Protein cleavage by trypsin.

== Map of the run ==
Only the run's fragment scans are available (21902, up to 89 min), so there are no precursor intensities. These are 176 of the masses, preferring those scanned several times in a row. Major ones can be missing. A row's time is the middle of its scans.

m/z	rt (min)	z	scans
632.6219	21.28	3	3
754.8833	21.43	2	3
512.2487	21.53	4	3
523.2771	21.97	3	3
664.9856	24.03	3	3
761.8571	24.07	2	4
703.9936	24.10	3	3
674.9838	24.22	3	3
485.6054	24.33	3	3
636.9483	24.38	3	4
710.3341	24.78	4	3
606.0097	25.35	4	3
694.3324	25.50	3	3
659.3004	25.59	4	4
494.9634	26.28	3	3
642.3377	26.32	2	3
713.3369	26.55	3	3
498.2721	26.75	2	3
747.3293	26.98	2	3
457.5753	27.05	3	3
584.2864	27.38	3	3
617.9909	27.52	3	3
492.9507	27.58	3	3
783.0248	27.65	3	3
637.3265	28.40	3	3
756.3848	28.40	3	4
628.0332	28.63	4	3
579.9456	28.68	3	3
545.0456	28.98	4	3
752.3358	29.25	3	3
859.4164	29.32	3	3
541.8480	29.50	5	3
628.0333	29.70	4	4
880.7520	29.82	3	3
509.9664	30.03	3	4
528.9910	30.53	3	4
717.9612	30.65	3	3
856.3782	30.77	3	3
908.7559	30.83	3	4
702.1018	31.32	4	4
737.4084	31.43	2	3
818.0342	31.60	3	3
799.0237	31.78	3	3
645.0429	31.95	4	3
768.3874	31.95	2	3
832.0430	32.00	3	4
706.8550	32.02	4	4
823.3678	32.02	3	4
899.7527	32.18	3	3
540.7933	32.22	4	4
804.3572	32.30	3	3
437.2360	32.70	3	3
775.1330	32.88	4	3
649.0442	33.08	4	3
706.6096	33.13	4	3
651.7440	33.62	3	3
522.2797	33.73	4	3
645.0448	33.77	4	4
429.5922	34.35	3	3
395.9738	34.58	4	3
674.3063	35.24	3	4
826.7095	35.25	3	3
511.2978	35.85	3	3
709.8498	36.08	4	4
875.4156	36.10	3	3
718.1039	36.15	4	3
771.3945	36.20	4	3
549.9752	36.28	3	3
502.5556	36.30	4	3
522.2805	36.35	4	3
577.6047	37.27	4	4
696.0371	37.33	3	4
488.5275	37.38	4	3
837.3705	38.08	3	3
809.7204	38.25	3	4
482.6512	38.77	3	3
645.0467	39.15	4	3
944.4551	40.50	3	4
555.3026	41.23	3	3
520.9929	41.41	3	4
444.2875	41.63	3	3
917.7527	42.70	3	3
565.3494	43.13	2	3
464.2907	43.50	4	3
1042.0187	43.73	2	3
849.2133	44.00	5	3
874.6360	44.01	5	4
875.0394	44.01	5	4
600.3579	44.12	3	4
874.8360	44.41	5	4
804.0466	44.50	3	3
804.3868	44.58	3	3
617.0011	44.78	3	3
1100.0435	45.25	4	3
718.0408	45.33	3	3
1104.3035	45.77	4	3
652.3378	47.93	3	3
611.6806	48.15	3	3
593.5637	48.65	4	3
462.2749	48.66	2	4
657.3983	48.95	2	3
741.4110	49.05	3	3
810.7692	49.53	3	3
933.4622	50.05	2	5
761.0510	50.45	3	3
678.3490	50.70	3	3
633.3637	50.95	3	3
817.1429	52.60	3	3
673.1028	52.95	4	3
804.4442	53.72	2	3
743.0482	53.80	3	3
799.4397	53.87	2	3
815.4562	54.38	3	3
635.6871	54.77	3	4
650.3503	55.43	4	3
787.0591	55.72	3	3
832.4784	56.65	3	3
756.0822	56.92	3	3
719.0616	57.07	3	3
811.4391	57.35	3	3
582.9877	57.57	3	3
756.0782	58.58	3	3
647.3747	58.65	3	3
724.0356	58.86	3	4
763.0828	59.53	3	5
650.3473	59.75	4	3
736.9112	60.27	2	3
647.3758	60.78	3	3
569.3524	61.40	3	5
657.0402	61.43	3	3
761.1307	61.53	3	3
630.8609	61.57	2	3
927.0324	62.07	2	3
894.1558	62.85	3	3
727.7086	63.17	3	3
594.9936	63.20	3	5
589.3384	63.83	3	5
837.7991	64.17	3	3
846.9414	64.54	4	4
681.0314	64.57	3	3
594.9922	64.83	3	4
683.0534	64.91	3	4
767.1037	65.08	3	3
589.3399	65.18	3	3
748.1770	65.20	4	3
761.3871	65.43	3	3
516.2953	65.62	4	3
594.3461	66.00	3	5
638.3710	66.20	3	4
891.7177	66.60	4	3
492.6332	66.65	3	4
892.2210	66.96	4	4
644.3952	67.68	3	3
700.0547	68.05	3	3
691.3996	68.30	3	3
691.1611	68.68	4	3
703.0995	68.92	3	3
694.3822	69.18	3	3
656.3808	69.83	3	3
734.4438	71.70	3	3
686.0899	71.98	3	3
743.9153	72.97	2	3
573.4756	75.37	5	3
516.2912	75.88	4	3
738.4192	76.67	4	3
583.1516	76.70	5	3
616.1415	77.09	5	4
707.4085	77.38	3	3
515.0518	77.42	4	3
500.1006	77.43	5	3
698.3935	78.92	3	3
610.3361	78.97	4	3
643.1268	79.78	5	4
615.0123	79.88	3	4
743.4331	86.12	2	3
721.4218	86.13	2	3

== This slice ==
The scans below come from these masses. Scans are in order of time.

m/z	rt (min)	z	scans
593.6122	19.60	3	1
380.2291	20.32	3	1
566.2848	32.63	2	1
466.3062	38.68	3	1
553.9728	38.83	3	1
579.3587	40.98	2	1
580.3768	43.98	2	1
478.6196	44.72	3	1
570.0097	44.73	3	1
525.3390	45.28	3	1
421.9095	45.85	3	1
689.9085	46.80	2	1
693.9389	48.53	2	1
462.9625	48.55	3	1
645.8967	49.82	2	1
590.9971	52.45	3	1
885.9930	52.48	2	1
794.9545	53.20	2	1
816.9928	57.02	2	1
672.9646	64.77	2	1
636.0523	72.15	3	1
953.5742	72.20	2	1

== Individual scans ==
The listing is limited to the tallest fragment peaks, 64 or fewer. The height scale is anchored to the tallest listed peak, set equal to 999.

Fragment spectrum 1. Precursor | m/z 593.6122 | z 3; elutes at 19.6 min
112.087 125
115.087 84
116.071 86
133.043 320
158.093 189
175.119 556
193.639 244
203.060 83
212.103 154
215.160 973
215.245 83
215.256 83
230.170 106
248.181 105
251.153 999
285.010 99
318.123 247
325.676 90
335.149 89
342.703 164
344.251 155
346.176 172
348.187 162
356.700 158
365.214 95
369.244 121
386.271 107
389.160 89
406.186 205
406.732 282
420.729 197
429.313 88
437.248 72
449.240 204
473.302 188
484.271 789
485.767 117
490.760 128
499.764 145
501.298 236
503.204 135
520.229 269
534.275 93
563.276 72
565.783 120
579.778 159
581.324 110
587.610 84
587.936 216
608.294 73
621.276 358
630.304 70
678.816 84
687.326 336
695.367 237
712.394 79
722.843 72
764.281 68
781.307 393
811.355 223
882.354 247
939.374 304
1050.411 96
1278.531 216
Interpreted peaks:
- 175.119: y1
- 335.149: y2
- 406.186: y3
- 520.229: y4
- 621.276: y5
- 781.307: y6
- 882.354: y7
- 939.374: y8
- 1278.531: y11
- 386.271: b1
- 193.639: b1^2+
- 501.298: b2
- 251.153: b2^2+
- 712.394: b4
- 356.700: b4^2+
- 420.729: b5^2+
- 449.240: b6^2+
- 499.764: b7^2+
- 579.778: b8^2+
- 630.304: b9^2+
- 687.326: b10^2+
- 722.843: b11^2+
- 158.093: y1-NH3
- 318.123: y2-NH3
- 389.160: y3-NH3
- 503.204: y4-NH3
- 764.281: y6-NH3
- 1050.411: y9-NH3
- 484.271: b2-NH3
- 581.324: b3-NH3
- 695.367: b4-NH3
- 348.187: b4-NH3^2+
- 490.760: b7-H2O^2+
- 678.816: b10-NH3^2+
- 473.302: a2
- 587.610: parent-H2O^3+
- 587.936: parent-NH3^3+
- 212.103: int PN
- 112.087: imm R-NH3
- 133.043: imm C(cam)
- 230.170: tag ion
Suggested sequence: (tmt)-RDPNQGTC(cam)TNAC(cam)R (99%)

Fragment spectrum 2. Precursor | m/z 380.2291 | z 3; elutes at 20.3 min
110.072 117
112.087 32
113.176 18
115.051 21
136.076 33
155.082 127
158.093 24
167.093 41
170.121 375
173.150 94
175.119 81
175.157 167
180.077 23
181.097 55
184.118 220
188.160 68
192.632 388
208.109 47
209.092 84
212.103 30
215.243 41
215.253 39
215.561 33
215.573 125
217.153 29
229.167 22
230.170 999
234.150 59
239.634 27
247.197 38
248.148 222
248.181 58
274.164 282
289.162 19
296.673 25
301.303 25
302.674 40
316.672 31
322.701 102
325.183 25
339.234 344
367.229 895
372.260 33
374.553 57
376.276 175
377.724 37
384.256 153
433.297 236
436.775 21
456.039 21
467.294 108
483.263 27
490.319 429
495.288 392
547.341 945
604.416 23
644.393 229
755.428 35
Interpreted peaks:
- 376.276: y1
- 433.297: y2
- 217.153: y2^2+
- 490.319: y3
- 547.341: y4
- 644.393: y5
- 322.701: y5^2+
- 367.229: b1
- 184.118: b1^2+
- 495.288: b2
- 248.148: b2^2+
- 296.673: b3^2+
- 325.183: b4^2+
- 755.428: y6-NH3
- 239.634: b2-NH3^2+
- 316.672: b4-NH3^2+
- 339.234: a1
- 467.294: a2
- 374.553: parent-NH3^3+
- 115.051: int GG
- 155.082: int PG
- 212.103: int PGG
- 110.072: imm H
- 230.170: tag ion
Suggested sequence: (tmt)-HQPGGGK(tmt) (99%)

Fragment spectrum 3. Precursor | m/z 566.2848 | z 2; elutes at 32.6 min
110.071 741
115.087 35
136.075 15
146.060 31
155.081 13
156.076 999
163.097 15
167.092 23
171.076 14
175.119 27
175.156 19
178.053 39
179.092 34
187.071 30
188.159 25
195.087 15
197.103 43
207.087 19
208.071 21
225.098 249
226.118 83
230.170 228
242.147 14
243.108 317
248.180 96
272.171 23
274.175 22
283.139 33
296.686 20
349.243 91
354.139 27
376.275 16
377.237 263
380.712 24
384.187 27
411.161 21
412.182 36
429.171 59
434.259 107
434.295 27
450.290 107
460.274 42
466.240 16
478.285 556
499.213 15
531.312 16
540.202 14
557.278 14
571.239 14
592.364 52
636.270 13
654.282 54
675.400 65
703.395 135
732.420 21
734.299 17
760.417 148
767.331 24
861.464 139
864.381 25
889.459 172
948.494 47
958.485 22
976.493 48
Interpreted peaks:
- 156.076: y1
- 243.108: y2
- 429.171: y4
- 654.282: y6
- 377.237: b1
- 478.285: b2
- 703.395: b4
- 760.417: b5
- 889.459: b6
- 976.493: b7
- 225.098: y2-H2O
- 354.139: y3-H2O
- 411.161: y4-H2O
- 540.202: y5-NH3
- 636.270: y6-H2O
- 460.274: b2-H2O
- 958.485: b7-H2O
- 349.243: a1
- 450.290: a2
- 675.400: a4
- 732.420: a5
- 861.464: a6
- 948.494: a7
- 557.278: parent-H2O^2+
- 187.071: int GE
- 226.118: int PQ
- 283.139: int PQG
- 384.187: int TPQG
- 412.182: int PQGE
- 499.213: int PQGES
- 110.071: imm H
- 230.170: tag ion
Suggested sequence: (tmt)-FTPQGESH (99%)

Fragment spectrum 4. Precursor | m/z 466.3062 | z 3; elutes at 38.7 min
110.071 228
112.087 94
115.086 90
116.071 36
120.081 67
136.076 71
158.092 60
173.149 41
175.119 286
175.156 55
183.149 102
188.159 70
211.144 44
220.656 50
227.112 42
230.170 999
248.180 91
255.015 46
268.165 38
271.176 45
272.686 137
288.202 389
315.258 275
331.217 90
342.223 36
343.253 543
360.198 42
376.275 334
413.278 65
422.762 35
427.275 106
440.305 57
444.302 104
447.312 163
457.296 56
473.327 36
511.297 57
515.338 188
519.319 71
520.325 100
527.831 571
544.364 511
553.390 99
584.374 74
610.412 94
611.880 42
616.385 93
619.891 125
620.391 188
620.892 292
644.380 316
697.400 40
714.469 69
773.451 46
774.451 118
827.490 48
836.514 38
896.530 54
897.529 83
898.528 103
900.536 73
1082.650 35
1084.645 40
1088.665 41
Interpreted peaks:
- 376.275: y1
- 447.312: y2
- 544.364: y3
- 272.686: y3^2+
- 422.762: y6^2+
- 527.831: y8^2+
- 343.253: b1
- 440.305: b2
- 553.390: b3
- 610.412: b4
- 427.275: b6^2+
- 342.223: y4-NH3^2+
- 827.490: y6-NH3
- 519.319: y8-NH3^2+
- 836.514: b6-NH3
- 315.258: a1
- 268.165: int PLG
- 511.297: int PLGSR
- 112.087: imm R-NH3
- 230.170: tag ion
Suggested sequence: (tmt)-LPLGSRPAK(tmt) (99%)

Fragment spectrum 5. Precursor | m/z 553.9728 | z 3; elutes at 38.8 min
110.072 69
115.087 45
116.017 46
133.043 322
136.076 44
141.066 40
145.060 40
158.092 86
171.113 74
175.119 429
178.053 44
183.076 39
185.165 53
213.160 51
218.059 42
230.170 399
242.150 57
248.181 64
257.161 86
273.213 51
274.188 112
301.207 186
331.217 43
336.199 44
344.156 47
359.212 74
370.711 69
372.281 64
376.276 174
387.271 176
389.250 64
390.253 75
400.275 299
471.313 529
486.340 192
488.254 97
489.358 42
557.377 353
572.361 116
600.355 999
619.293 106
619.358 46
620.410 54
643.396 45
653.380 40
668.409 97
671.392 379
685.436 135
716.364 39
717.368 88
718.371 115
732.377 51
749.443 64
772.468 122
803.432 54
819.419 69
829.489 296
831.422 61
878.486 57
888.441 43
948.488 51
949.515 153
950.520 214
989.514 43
Interpreted peaks:
- 175.119: y1
- 274.188: y2
- 387.271: y3
- 486.340: y4
- 557.377: y5
- 685.436: y6
- 772.468: y7
- 829.489: y8
- 989.514: y9
- 301.207: b1
- 400.275: b2
- 471.313: b3
- 600.355: b4
- 671.392: b5
- 831.422: b6
- 888.441: b7
- 158.092: y1-NH3
- 257.161: y2-NH3
- 668.409: y6-NH3
- 653.380: b5-H2O
- 273.213: a1
- 372.281: a2
- 572.361: a4
- 643.396: a5
- 803.432: a6
- 145.060: int GS
- 171.113: int VA
- 185.165: int VI-CO
- 213.160: int VI
- 218.059: int C(cam)G
- 344.156: int GSQA
- 133.043: imm C(cam)
- 230.170: tag ion
Suggested sequence: (tmt)-AVAEAC(cam)GSQAVIVR (99%)

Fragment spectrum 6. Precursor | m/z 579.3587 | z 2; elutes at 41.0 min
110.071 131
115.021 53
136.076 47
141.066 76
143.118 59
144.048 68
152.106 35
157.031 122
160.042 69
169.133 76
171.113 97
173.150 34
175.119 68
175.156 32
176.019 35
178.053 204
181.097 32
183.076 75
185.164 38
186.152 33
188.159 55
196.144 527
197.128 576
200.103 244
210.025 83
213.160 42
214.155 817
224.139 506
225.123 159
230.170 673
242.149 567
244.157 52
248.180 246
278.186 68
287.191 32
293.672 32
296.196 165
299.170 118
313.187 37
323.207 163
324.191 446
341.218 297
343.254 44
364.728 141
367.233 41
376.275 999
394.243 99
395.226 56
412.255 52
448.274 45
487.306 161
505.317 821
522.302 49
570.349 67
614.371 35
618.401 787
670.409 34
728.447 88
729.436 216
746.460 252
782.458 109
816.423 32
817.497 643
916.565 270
Interpreted peaks:
- 376.275: y1
- 505.317: y2
- 618.401: y3
- 746.460: y4
- 817.497: y5
- 916.565: y6
- 242.149: b2
- 341.218: b3
- 412.255: b4
- 487.306: y2-H2O
- 728.447: y4-H2O
- 729.436: y4-NH3
- 364.728: y4-H2O^2+
- 224.139: b2-H2O
- 225.123: b2-NH3
- 323.207: b3-H2O
- 324.191: b3-NH3
- 394.243: b4-H2O
- 395.226: b4-NH3
- 522.302: b5-H2O
- 214.155: a2
- 570.349: parent-H2O^2+
- 143.118: int VA-CO
- 171.113: int VA
- 185.164: int LV-CO
- 200.103: int AQ
- 213.160: int LV
- 299.170: int VAQ
- 313.187: int AQL
- 230.170: tag ion
Suggested sequence: QLVAQLEK(tmt) (99%)

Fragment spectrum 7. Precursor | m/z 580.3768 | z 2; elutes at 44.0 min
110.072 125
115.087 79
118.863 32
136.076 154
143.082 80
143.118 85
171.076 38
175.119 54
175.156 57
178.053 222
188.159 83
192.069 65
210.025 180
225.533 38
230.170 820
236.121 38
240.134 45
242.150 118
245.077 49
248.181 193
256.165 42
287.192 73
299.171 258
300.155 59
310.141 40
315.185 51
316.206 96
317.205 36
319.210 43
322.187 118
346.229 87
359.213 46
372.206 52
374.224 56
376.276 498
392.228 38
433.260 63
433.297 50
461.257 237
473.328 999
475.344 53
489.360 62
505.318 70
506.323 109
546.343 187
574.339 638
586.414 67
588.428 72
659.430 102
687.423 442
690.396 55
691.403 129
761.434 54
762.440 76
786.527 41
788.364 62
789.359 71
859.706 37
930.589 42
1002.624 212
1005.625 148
Interpreted peaks:
- 376.276: y1
- 473.328: y2
- 586.414: y3
- 786.527: y5
- 287.192: b1
- 374.224: b2
- 461.257: b3
- 574.339: b4
- 687.423: b5
- 346.229: a2
- 433.260: a3
- 546.343: a4
- 659.430: a5
- 230.170: tag ion
Suggested sequence: (tmt)-GSSLLPK(tmt) (98%)

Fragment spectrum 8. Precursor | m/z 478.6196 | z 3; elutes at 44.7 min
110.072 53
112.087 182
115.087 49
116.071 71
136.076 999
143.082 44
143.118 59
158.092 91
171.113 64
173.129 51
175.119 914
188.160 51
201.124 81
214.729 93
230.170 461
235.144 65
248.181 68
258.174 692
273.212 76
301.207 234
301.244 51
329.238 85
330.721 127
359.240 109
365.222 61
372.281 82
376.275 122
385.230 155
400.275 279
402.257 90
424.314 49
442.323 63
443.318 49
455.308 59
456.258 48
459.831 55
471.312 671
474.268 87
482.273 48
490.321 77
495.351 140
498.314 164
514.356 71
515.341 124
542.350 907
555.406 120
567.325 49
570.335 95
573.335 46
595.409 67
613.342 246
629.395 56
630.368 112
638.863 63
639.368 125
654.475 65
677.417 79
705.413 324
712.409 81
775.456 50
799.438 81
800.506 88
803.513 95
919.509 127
Interpreted peaks:
- 175.119: y1
- 402.257: y3
- 515.341: y4
- 258.174: y4^2+
- 630.368: y5
- 365.222: y6^2+
- 482.273: y8^2+
- 567.325: y10^2+
- 301.207: b1
- 400.275: b2
- 471.312: b3
- 542.350: b4
- 705.413: b5
- 919.509: b7
- 158.092: y1-NH3
- 385.230: y3-NH3
- 498.314: y4-NH3
- 613.342: y5-NH3
- 712.409: y6-NH3
- 273.212: a1
- 372.281: a2
- 443.318: a3
- 514.356: a4
- 677.417: a5
- 115.087: int AA-CO
- 143.082: int AA
- 143.118: int VA-CO
- 171.113: int VA
- 456.258: int DIAR
- 112.087: imm R-NH3
- 136.076: imm Y
- 230.170: tag ion
Suggested sequence: (tmt)-AVAAYVDIARR (99%)

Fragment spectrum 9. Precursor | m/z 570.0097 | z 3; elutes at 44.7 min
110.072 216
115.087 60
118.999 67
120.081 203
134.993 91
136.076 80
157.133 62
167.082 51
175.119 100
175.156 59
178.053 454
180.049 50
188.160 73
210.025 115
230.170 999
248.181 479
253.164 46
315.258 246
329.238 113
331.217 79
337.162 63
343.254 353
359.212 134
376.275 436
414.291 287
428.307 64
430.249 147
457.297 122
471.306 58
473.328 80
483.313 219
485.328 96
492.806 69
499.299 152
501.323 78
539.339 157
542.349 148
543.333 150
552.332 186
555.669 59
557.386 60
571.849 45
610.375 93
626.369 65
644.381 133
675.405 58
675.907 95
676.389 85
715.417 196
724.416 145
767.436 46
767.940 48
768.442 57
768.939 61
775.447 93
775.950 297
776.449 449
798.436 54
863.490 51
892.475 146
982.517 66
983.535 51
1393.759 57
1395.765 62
Interpreted peaks:
- 376.275: y1
- 539.339: y2
- 610.375: y3
- 724.416: y4
- 675.405: y10^2+
- 359.212: b1
- 430.249: b2
- 543.333: b3
- 644.381: b4
- 715.417: b5
- 492.806: b7^2+
- 863.490: y5-NH3
- 626.369: b4-H2O
- 331.217: a1
- 136.076: imm Y
- 230.170: tag ion
- 675.907: y10^2+ M+1
Suggested sequence: (tmt)-EAITAIRNAYK(tmt) (99%)

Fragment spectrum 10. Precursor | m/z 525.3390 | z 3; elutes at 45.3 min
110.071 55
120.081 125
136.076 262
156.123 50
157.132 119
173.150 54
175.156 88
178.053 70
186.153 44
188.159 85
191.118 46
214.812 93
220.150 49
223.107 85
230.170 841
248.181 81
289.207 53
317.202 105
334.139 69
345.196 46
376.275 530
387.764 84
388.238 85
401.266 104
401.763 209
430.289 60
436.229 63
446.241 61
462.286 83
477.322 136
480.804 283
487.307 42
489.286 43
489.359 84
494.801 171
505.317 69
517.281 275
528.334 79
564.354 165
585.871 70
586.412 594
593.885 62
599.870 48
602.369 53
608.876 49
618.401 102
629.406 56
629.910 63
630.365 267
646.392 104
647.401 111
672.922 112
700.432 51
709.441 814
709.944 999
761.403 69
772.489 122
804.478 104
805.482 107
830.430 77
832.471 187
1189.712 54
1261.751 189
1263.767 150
Interpreted peaks:
- 376.275: y1
- 489.359: y2
- 586.412: y3
- 772.489: y4
- 593.885: y6^2+
- 629.406: y7^2+
- 317.202: b1
- 388.238: b2
- 401.763: b4^2+
- 494.801: b5^2+
- 599.870: b7^2+
- 289.207: a1
- 230.170: tag ion
- 629.910: y7^2+ M+1
Suggested sequence: (tmt)-SAGK(tmt)WPLK(tmt) (99%)

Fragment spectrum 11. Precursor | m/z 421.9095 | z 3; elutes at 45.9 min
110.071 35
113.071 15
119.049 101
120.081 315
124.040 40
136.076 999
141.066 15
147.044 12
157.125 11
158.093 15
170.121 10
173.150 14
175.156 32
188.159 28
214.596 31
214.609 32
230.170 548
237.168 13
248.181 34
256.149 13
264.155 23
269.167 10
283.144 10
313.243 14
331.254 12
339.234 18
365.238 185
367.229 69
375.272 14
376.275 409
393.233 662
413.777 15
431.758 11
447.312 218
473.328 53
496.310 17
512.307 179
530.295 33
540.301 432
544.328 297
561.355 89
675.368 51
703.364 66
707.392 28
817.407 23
Interpreted peaks: no assignments
Suggested sequence: no reliable match

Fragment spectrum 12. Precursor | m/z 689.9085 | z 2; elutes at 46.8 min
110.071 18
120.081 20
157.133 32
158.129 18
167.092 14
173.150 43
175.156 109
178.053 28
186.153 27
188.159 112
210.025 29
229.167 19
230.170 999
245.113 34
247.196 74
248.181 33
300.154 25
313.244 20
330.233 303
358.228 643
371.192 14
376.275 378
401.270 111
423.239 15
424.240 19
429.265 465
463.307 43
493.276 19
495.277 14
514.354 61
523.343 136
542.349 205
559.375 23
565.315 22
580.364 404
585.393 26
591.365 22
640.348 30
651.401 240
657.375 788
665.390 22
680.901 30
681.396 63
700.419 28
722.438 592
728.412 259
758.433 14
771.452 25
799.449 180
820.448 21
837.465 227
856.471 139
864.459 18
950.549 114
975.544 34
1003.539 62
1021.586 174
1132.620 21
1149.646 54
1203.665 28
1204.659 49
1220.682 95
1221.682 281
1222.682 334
Interpreted peaks:
- 376.275: y1
- 523.343: y2
- 580.364: y3
- 651.401: y4
- 722.438: y5
- 837.465: y6
- 950.549: y7
- 1021.586: y8
- 358.228: b1
- 429.265: b2
- 542.349: b3
- 657.375: b4
- 728.412: b5
- 799.449: b6
- 856.471: b7
- 1003.539: b8
- 640.348: b4-NH3
- 330.233: a1
- 401.270: a2
- 514.354: a3
- 700.419: a5
- 771.452: a6
- 975.544: a8
- 680.901: parent-H2O^2+
- 681.396: parent-NH3^2+
- 300.154: int ALD
- 371.192: int ALDA
- 120.081: imm F
- 230.170: tag ion
Suggested sequence: (tmt)-QALDAAGFK(tmt) (99%)

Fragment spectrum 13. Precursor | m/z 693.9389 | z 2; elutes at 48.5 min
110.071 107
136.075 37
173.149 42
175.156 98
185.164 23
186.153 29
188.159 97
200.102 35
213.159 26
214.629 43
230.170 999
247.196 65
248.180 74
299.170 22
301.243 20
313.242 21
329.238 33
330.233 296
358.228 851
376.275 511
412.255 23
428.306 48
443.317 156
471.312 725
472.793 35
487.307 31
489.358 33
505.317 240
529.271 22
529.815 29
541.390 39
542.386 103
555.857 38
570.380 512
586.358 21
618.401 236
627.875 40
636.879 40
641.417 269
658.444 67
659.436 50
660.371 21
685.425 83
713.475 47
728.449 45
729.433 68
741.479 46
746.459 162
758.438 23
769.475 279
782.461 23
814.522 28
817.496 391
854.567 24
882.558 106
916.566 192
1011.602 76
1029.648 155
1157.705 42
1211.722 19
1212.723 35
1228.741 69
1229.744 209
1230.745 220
Relative to scan 6, the neutral mass is about 229.16 Da heavier. The peaks in common include scan 6's y1, y2, y3, y4, y5 and y6. Moved by the same mass: that scan's b2 to 471.312, b3 to 570.380, b4 to 641.417.
Interpreted peaks:
- 376.275: y1
- 505.317: y2
- 618.401: y3
- 746.459: y4
- 817.496: y5
- 916.566: y6
- 1029.648: y7
- 358.228: b1
- 471.312: b2
- 570.380: b3
- 641.417: b4
- 769.475: b5
- 882.558: b6
- 1011.602: b7
- 487.307: y2-H2O
- 728.449: y4-H2O
- 729.433: y4-NH3
- 330.233: a1
- 443.317: a2
- 542.386: a3
- 741.479: a5
- 854.567: a6
- 685.425: parent-NH3^2+
- 185.164: int LV-CO
- 200.102: int AQ
- 213.159: int LV
- 299.170: int VAQ
- 412.255: int LVAQ
- 230.170: tag ion
Suggested sequence: (tmt)-QLVAQLEK(tmt) (99%)

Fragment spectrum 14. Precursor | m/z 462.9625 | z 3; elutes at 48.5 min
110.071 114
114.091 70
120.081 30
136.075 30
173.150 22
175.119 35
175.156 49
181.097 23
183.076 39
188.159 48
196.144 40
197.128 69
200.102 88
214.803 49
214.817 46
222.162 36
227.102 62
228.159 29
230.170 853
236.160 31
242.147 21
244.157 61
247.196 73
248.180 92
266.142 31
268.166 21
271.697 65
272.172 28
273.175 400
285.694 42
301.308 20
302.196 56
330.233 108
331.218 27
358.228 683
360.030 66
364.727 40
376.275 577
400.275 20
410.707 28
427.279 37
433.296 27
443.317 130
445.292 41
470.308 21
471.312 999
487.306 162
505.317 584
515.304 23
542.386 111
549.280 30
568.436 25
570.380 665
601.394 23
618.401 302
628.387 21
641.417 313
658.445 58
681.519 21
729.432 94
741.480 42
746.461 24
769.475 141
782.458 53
The same neutral mass as scan 13, in a different charge state and at about the same time. Recurring here: that scan's b2, b3, b4, b5, y1, y2, y3 and y4.
Interpreted peaks:
- 376.275: y1
- 505.317: y2
- 618.401: y3
- 746.461: y4
- 358.228: b1
- 471.312: b2
- 570.380: b3
- 641.417: b4
- 769.475: b5
- 487.306: y2-H2O
- 244.157: y2-H2O^2+
- 729.432: y4-NH3
- 364.727: y4-H2O^2+
- 330.233: a1
- 443.317: a2
- 542.386: a3
- 741.480: a5
- 200.102: int AQ
- 230.170: tag ion
Suggested sequence: (tmt)-QLVAQLEK(tmt) (99%)

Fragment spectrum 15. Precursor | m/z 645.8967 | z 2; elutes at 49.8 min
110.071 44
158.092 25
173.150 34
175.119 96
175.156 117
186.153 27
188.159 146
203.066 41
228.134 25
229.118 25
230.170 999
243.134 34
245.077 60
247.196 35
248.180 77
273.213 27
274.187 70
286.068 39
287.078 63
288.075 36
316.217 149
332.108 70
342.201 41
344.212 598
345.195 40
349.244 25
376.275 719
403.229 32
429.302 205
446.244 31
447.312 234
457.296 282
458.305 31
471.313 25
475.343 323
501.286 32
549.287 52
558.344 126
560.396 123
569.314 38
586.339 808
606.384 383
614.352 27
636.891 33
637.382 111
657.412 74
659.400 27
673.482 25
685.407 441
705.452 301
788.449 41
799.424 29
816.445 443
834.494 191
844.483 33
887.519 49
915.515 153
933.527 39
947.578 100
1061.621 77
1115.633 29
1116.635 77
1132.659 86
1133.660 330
Interpreted peaks:
- 376.275: y1
- 475.343: y2
- 606.384: y3
- 705.452: y4
- 834.494: y5
- 947.578: y6
- 344.212: b1
- 457.296: b2
- 586.339: b3
- 685.407: b4
- 816.445: b5
- 915.515: b6
- 569.314: b3-NH3
- 799.424: b5-NH3
- 316.217: a1
- 429.302: a2
- 558.344: a3
- 657.412: a4
- 788.449: a5
- 887.519: a6
- 636.891: parent-H2O^2+
- 637.382: parent-NH3^2+
- 229.118: int EV
- 243.134: int LE
- 342.201: int LEV
- 230.170: tag ion
Suggested sequence: (tmt)-NLEVMVK(tmt) (99%)

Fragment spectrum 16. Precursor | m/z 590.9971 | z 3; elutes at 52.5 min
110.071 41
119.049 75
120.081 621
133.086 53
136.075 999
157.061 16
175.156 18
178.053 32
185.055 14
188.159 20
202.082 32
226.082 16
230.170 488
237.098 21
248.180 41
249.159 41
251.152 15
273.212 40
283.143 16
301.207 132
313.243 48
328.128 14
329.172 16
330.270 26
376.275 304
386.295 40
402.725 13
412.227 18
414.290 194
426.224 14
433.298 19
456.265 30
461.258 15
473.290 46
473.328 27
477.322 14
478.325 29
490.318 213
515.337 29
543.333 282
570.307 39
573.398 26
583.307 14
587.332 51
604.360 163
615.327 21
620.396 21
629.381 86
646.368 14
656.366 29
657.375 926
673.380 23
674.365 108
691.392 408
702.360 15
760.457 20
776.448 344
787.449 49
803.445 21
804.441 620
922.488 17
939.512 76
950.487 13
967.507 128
Interpreted peaks:
- 376.275: y1
- 490.318: y2
- 604.360: y3
- 691.392: y4
- 301.207: b1
- 414.290: b2
- 543.333: b3
- 657.375: b4
- 804.441: b5
- 967.507: b6
- 473.290: y2-NH3
- 587.332: y3-NH3
- 673.380: y4-H2O
- 674.365: y4-NH3
- 787.449: y5-NH3
- 950.487: b6-NH3
- 273.212: a1
- 386.295: a2
- 515.337: a3
- 629.381: a4
- 776.448: a5
- 939.512: a6
- 202.082: int SN
- 120.081: imm F
- 136.075: imm Y
- 230.170: tag ion
Suggested sequence: (tmt)-AIENFYISNNK(tmt) (99%)

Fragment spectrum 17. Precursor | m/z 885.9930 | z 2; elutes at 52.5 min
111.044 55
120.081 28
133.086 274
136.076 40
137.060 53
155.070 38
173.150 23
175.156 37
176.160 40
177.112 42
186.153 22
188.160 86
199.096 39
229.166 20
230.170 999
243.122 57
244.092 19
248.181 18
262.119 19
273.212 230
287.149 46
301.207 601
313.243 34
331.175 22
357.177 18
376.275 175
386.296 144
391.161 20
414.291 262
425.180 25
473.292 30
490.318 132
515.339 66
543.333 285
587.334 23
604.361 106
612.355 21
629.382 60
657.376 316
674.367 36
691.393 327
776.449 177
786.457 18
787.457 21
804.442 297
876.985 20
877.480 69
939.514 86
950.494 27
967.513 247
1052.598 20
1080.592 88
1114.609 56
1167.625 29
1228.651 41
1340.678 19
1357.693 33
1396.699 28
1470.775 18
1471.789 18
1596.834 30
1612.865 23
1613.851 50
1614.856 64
Same neutral mass as scan 16, at another charge and at about the same time. Recurring here: scan 16's b3, b4, b5, b6, y1, y2, y3 and y4.
Interpreted peaks:
- 376.275: y1
- 490.318: y2
- 604.361: y3
- 691.393: y4
- 1114.609: y7
- 1228.651: y8
- 1357.693: y9
- 1470.775: y10
- 301.207: b1
- 414.291: b2
- 543.333: b3
- 657.376: b4
- 804.442: b5
- 967.513: b6
- 1080.592: b7
- 1167.625: b8
- 473.292: y2-NH3
- 587.334: y3-NH3
- 674.367: y4-NH3
- 787.457: y5-NH3
- 1340.678: y9-NH3
- 273.212: a1
- 386.296: a2
- 515.339: a3
- 629.382: a4
- 776.449: a5
- 939.514: a6
- 1052.598: a7
- 876.985: parent-H2O^2+
- 877.480: parent-NH3^2+
- 244.092: int EN
- 262.119: int NF
- 357.177: int IEN
- 391.161: int ENF
- 425.180: int NFY
- 120.081: imm F
- 136.076: imm Y
- 230.170: tag ion
- 1471.789: y10 M+1
Suggested sequence: (tmt)-AIENFYISNNK(tmt) (99%)

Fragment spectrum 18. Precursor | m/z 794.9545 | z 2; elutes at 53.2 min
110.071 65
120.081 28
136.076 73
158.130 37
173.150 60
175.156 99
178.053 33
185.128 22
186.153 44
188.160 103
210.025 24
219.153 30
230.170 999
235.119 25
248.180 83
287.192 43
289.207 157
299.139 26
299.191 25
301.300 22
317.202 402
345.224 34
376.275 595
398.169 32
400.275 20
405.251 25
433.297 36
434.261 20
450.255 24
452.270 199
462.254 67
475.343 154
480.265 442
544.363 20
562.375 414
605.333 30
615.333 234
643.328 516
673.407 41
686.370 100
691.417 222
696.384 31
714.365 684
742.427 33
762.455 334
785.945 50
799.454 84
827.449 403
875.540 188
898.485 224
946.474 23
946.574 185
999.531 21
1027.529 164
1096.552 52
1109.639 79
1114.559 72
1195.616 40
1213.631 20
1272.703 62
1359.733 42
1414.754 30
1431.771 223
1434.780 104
Interpreted peaks:
- 376.275: y1
- 475.343: y2
- 562.375: y3
- 691.417: y4
- 762.455: y5
- 875.540: y6
- 946.574: y7
- 1109.639: y8
- 1272.703: y9
- 317.202: b1
- 480.265: b2
- 643.328: b3
- 714.365: b4
- 827.449: b5
- 898.485: b6
- 1027.529: b7
- 1114.559: b8
- 1213.631: b9
- 544.363: y3-H2O
- 673.407: y4-H2O
- 462.254: b2-H2O
- 1096.552: b8-H2O
- 1195.616: b9-H2O
- 289.207: a1
- 452.270: a2
- 615.333: a3
- 686.370: a4
- 799.454: a5
- 999.531: a7
- 785.945: parent-H2O^2+
- 185.128: int AL
- 398.169: int YYA
- 136.076: imm Y
- 230.170: tag ion
Suggested sequence: (tmt)-SYYALAESVK(tmt) (99%)

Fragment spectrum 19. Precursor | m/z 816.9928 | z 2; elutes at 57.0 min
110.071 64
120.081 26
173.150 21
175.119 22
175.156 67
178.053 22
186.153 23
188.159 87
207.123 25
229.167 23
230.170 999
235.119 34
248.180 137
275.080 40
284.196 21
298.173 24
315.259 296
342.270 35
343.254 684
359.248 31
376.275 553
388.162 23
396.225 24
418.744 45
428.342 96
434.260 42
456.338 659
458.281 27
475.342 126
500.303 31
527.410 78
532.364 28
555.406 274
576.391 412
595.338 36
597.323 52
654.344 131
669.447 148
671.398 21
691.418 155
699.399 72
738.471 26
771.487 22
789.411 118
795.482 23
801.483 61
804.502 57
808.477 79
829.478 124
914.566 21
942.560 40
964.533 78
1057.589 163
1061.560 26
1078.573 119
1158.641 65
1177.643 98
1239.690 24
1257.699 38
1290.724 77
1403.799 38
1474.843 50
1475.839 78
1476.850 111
Interpreted peaks:
- 376.275: y1
- 475.342: y2
- 576.391: y3
- 691.418: y4
- 804.502: y5
- 964.533: y6
- 1078.573: y7
- 1177.643: y8
- 1290.724: y9
- 343.254: b1
- 456.338: b2
- 555.406: b3
- 669.447: b4
- 829.478: b5
- 942.560: b6
- 1057.589: b7
- 1158.641: b8
- 1257.699: b9
- 359.248: y1-NH3
- 1239.690: b9-H2O
- 315.259: a1
- 428.342: a2
- 527.410: a3
- 801.483: a5
- 914.566: a6
- 808.477: parent-NH3^2+
- 275.080: int NC(cam)
- 388.162: int NC(cam)I
- 230.170: tag ion
Suggested sequence: (tmt)-LLVNC(cam)IDTVK(tmt) (99%)

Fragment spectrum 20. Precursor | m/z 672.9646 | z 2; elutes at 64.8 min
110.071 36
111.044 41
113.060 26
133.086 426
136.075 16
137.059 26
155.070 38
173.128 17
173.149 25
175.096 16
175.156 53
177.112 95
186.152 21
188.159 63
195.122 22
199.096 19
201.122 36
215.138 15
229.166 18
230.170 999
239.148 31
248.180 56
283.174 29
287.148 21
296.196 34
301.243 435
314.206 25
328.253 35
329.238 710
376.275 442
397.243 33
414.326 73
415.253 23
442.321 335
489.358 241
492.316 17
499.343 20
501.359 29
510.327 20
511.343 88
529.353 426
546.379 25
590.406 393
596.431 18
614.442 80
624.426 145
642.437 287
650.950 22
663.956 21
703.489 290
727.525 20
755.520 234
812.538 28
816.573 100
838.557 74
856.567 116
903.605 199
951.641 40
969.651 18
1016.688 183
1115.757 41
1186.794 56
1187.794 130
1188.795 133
Interpreted peaks:
- 376.275: y1
- 489.358: y2
- 590.406: y3
- 703.489: y4
- 816.573: y5
- 903.605: y6
- 1016.688: y7
- 329.238: b1
- 442.321: b2
- 529.353: b3
- 642.437: b4
- 755.520: b5
- 856.567: b6
- 969.651: b7
- 511.343: b3-H2O
- 624.426: b4-H2O
- 838.557: b6-H2O
- 951.641: b7-H2O
- 301.243: a1
- 414.326: a2
- 501.359: a3
- 614.442: a4
- 727.525: a5
- 663.956: parent-H2O^2+
- 173.128: int IS-CO
- 201.122: int IS
- 215.138: int IT
- 296.196: int ISI-H2O
- 314.206: int ISI
- 415.253: int SIIT
- 230.170: tag ion
Suggested sequence: (tmt)-VISIITLK(tmt) (99%)

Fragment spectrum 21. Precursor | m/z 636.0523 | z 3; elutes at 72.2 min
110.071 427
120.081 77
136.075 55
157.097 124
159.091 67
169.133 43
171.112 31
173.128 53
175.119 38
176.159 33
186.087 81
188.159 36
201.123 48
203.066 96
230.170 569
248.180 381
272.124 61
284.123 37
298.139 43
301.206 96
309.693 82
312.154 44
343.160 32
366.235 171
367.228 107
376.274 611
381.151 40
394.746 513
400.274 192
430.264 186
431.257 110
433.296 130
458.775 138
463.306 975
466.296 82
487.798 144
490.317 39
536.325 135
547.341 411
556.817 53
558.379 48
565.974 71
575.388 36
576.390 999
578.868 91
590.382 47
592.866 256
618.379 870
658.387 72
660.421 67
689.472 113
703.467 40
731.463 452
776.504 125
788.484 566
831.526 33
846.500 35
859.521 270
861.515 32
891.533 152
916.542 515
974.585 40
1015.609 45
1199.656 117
Interpreted peaks:
- 376.274: y1
- 463.306: y2
- 576.390: y3
- 689.472: y4
- 776.504: y5
- 891.533: y6
- 301.206: b1
- 400.274: b2
- 547.341: b3
- 618.379: b4
- 731.463: b5
- 788.484: b6
- 859.521: b7
- 916.542: b8
- 1015.609: b9
- 558.379: y3-H2O
- 1199.656: b11-H2O
- 590.382: a4
- 703.467: a5
- 831.526: a7
- 157.097: int GV
- 171.112: int LG
- 173.128: int SI-CO
- 186.087: int GAG
- 201.123: int SI
- 203.066: int DS
- 272.124: int GVD
- 343.160: int AGVD
- 120.081: imm F
- 230.170: tag ion
Suggested sequence: (tmt)-AVFALGAGVDSILSK(tmt) (99%)

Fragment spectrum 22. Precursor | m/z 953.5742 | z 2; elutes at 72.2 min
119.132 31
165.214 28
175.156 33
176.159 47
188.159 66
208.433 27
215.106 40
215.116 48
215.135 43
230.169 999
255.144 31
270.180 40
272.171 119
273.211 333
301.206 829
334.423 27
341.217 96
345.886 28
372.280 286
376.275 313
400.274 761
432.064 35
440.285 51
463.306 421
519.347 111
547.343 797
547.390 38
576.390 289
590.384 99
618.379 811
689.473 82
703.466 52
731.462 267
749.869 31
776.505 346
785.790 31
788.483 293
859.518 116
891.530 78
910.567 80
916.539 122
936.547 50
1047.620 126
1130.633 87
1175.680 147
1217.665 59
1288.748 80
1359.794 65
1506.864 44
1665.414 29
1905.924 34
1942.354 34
Same neutral mass as scan 21, at another charge and at about the same time. The peaks in common include scan 21's b7, b8, y1, y2, y3, y4, y5 and y6.
Interpreted peaks:
- 376.275: y1
- 463.306: y2
- 576.390: y3
- 689.473: y4
- 776.505: y5
- 891.530: y6
- 1047.620: y8
- 1175.680: y10
- 1359.794: y12
- 1506.864: y13
- 301.206: b1
- 400.274: b2
- 547.343: b3
- 618.379: b4
- 731.462: b5
- 788.483: b6
- 859.518: b7
- 916.539: b8
- 1130.633: b10
- 1217.665: b11
- 273.211: a1
- 372.280: a2
- 519.347: a3
- 590.384: a4
- 703.466: a5
- 230.169: tag ion
Suggested sequence: (tmt)-AVFALGAGVDSILSK(tmt) (99%)

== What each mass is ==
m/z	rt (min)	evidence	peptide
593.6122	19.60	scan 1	(tmt)-RDPNQGTC(cam)TNAC(cam)R
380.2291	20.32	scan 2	(tmt)-HQPGGGK(tmt)
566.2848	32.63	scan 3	(tmt)-FTPQGESH
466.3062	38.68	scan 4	(tmt)-LPLGSRPAK(tmt)
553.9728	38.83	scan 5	(tmt)-AVAEAC(cam)GSQAVIVR
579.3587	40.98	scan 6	QLVAQLEK(tmt)
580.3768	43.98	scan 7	(tmt)-GSSLLPK(tmt)
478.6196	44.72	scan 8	(tmt)-AVAAYVDIARR
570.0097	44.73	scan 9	(tmt)-EAITAIRNAYK(tmt)
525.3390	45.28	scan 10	(tmt)-SAGK(tmt)WPLK(tmt)
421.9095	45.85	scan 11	no label
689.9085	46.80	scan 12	(tmt)-QALDAAGFK(tmt)
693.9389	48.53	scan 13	(tmt)-QLVAQLEK(tmt)
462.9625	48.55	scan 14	(tmt)-QLVAQLEK(tmt)
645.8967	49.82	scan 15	(tmt)-NLEVMVK(tmt)
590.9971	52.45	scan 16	(tmt)-AIENFYISNNK(tmt)
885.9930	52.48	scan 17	(tmt)-AIENFYISNNK(tmt)
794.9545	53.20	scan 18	(tmt)-SYYALAESVK(tmt)
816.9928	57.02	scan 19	(tmt)-LLVNC(cam)IDTVK(tmt)
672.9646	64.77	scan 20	(tmt)-VISIITLK(tmt)
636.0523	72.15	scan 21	(tmt)-AVFALGAGVDSILSK(tmt)
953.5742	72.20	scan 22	(tmt)-AVFALGAGVDSILSK(tmt)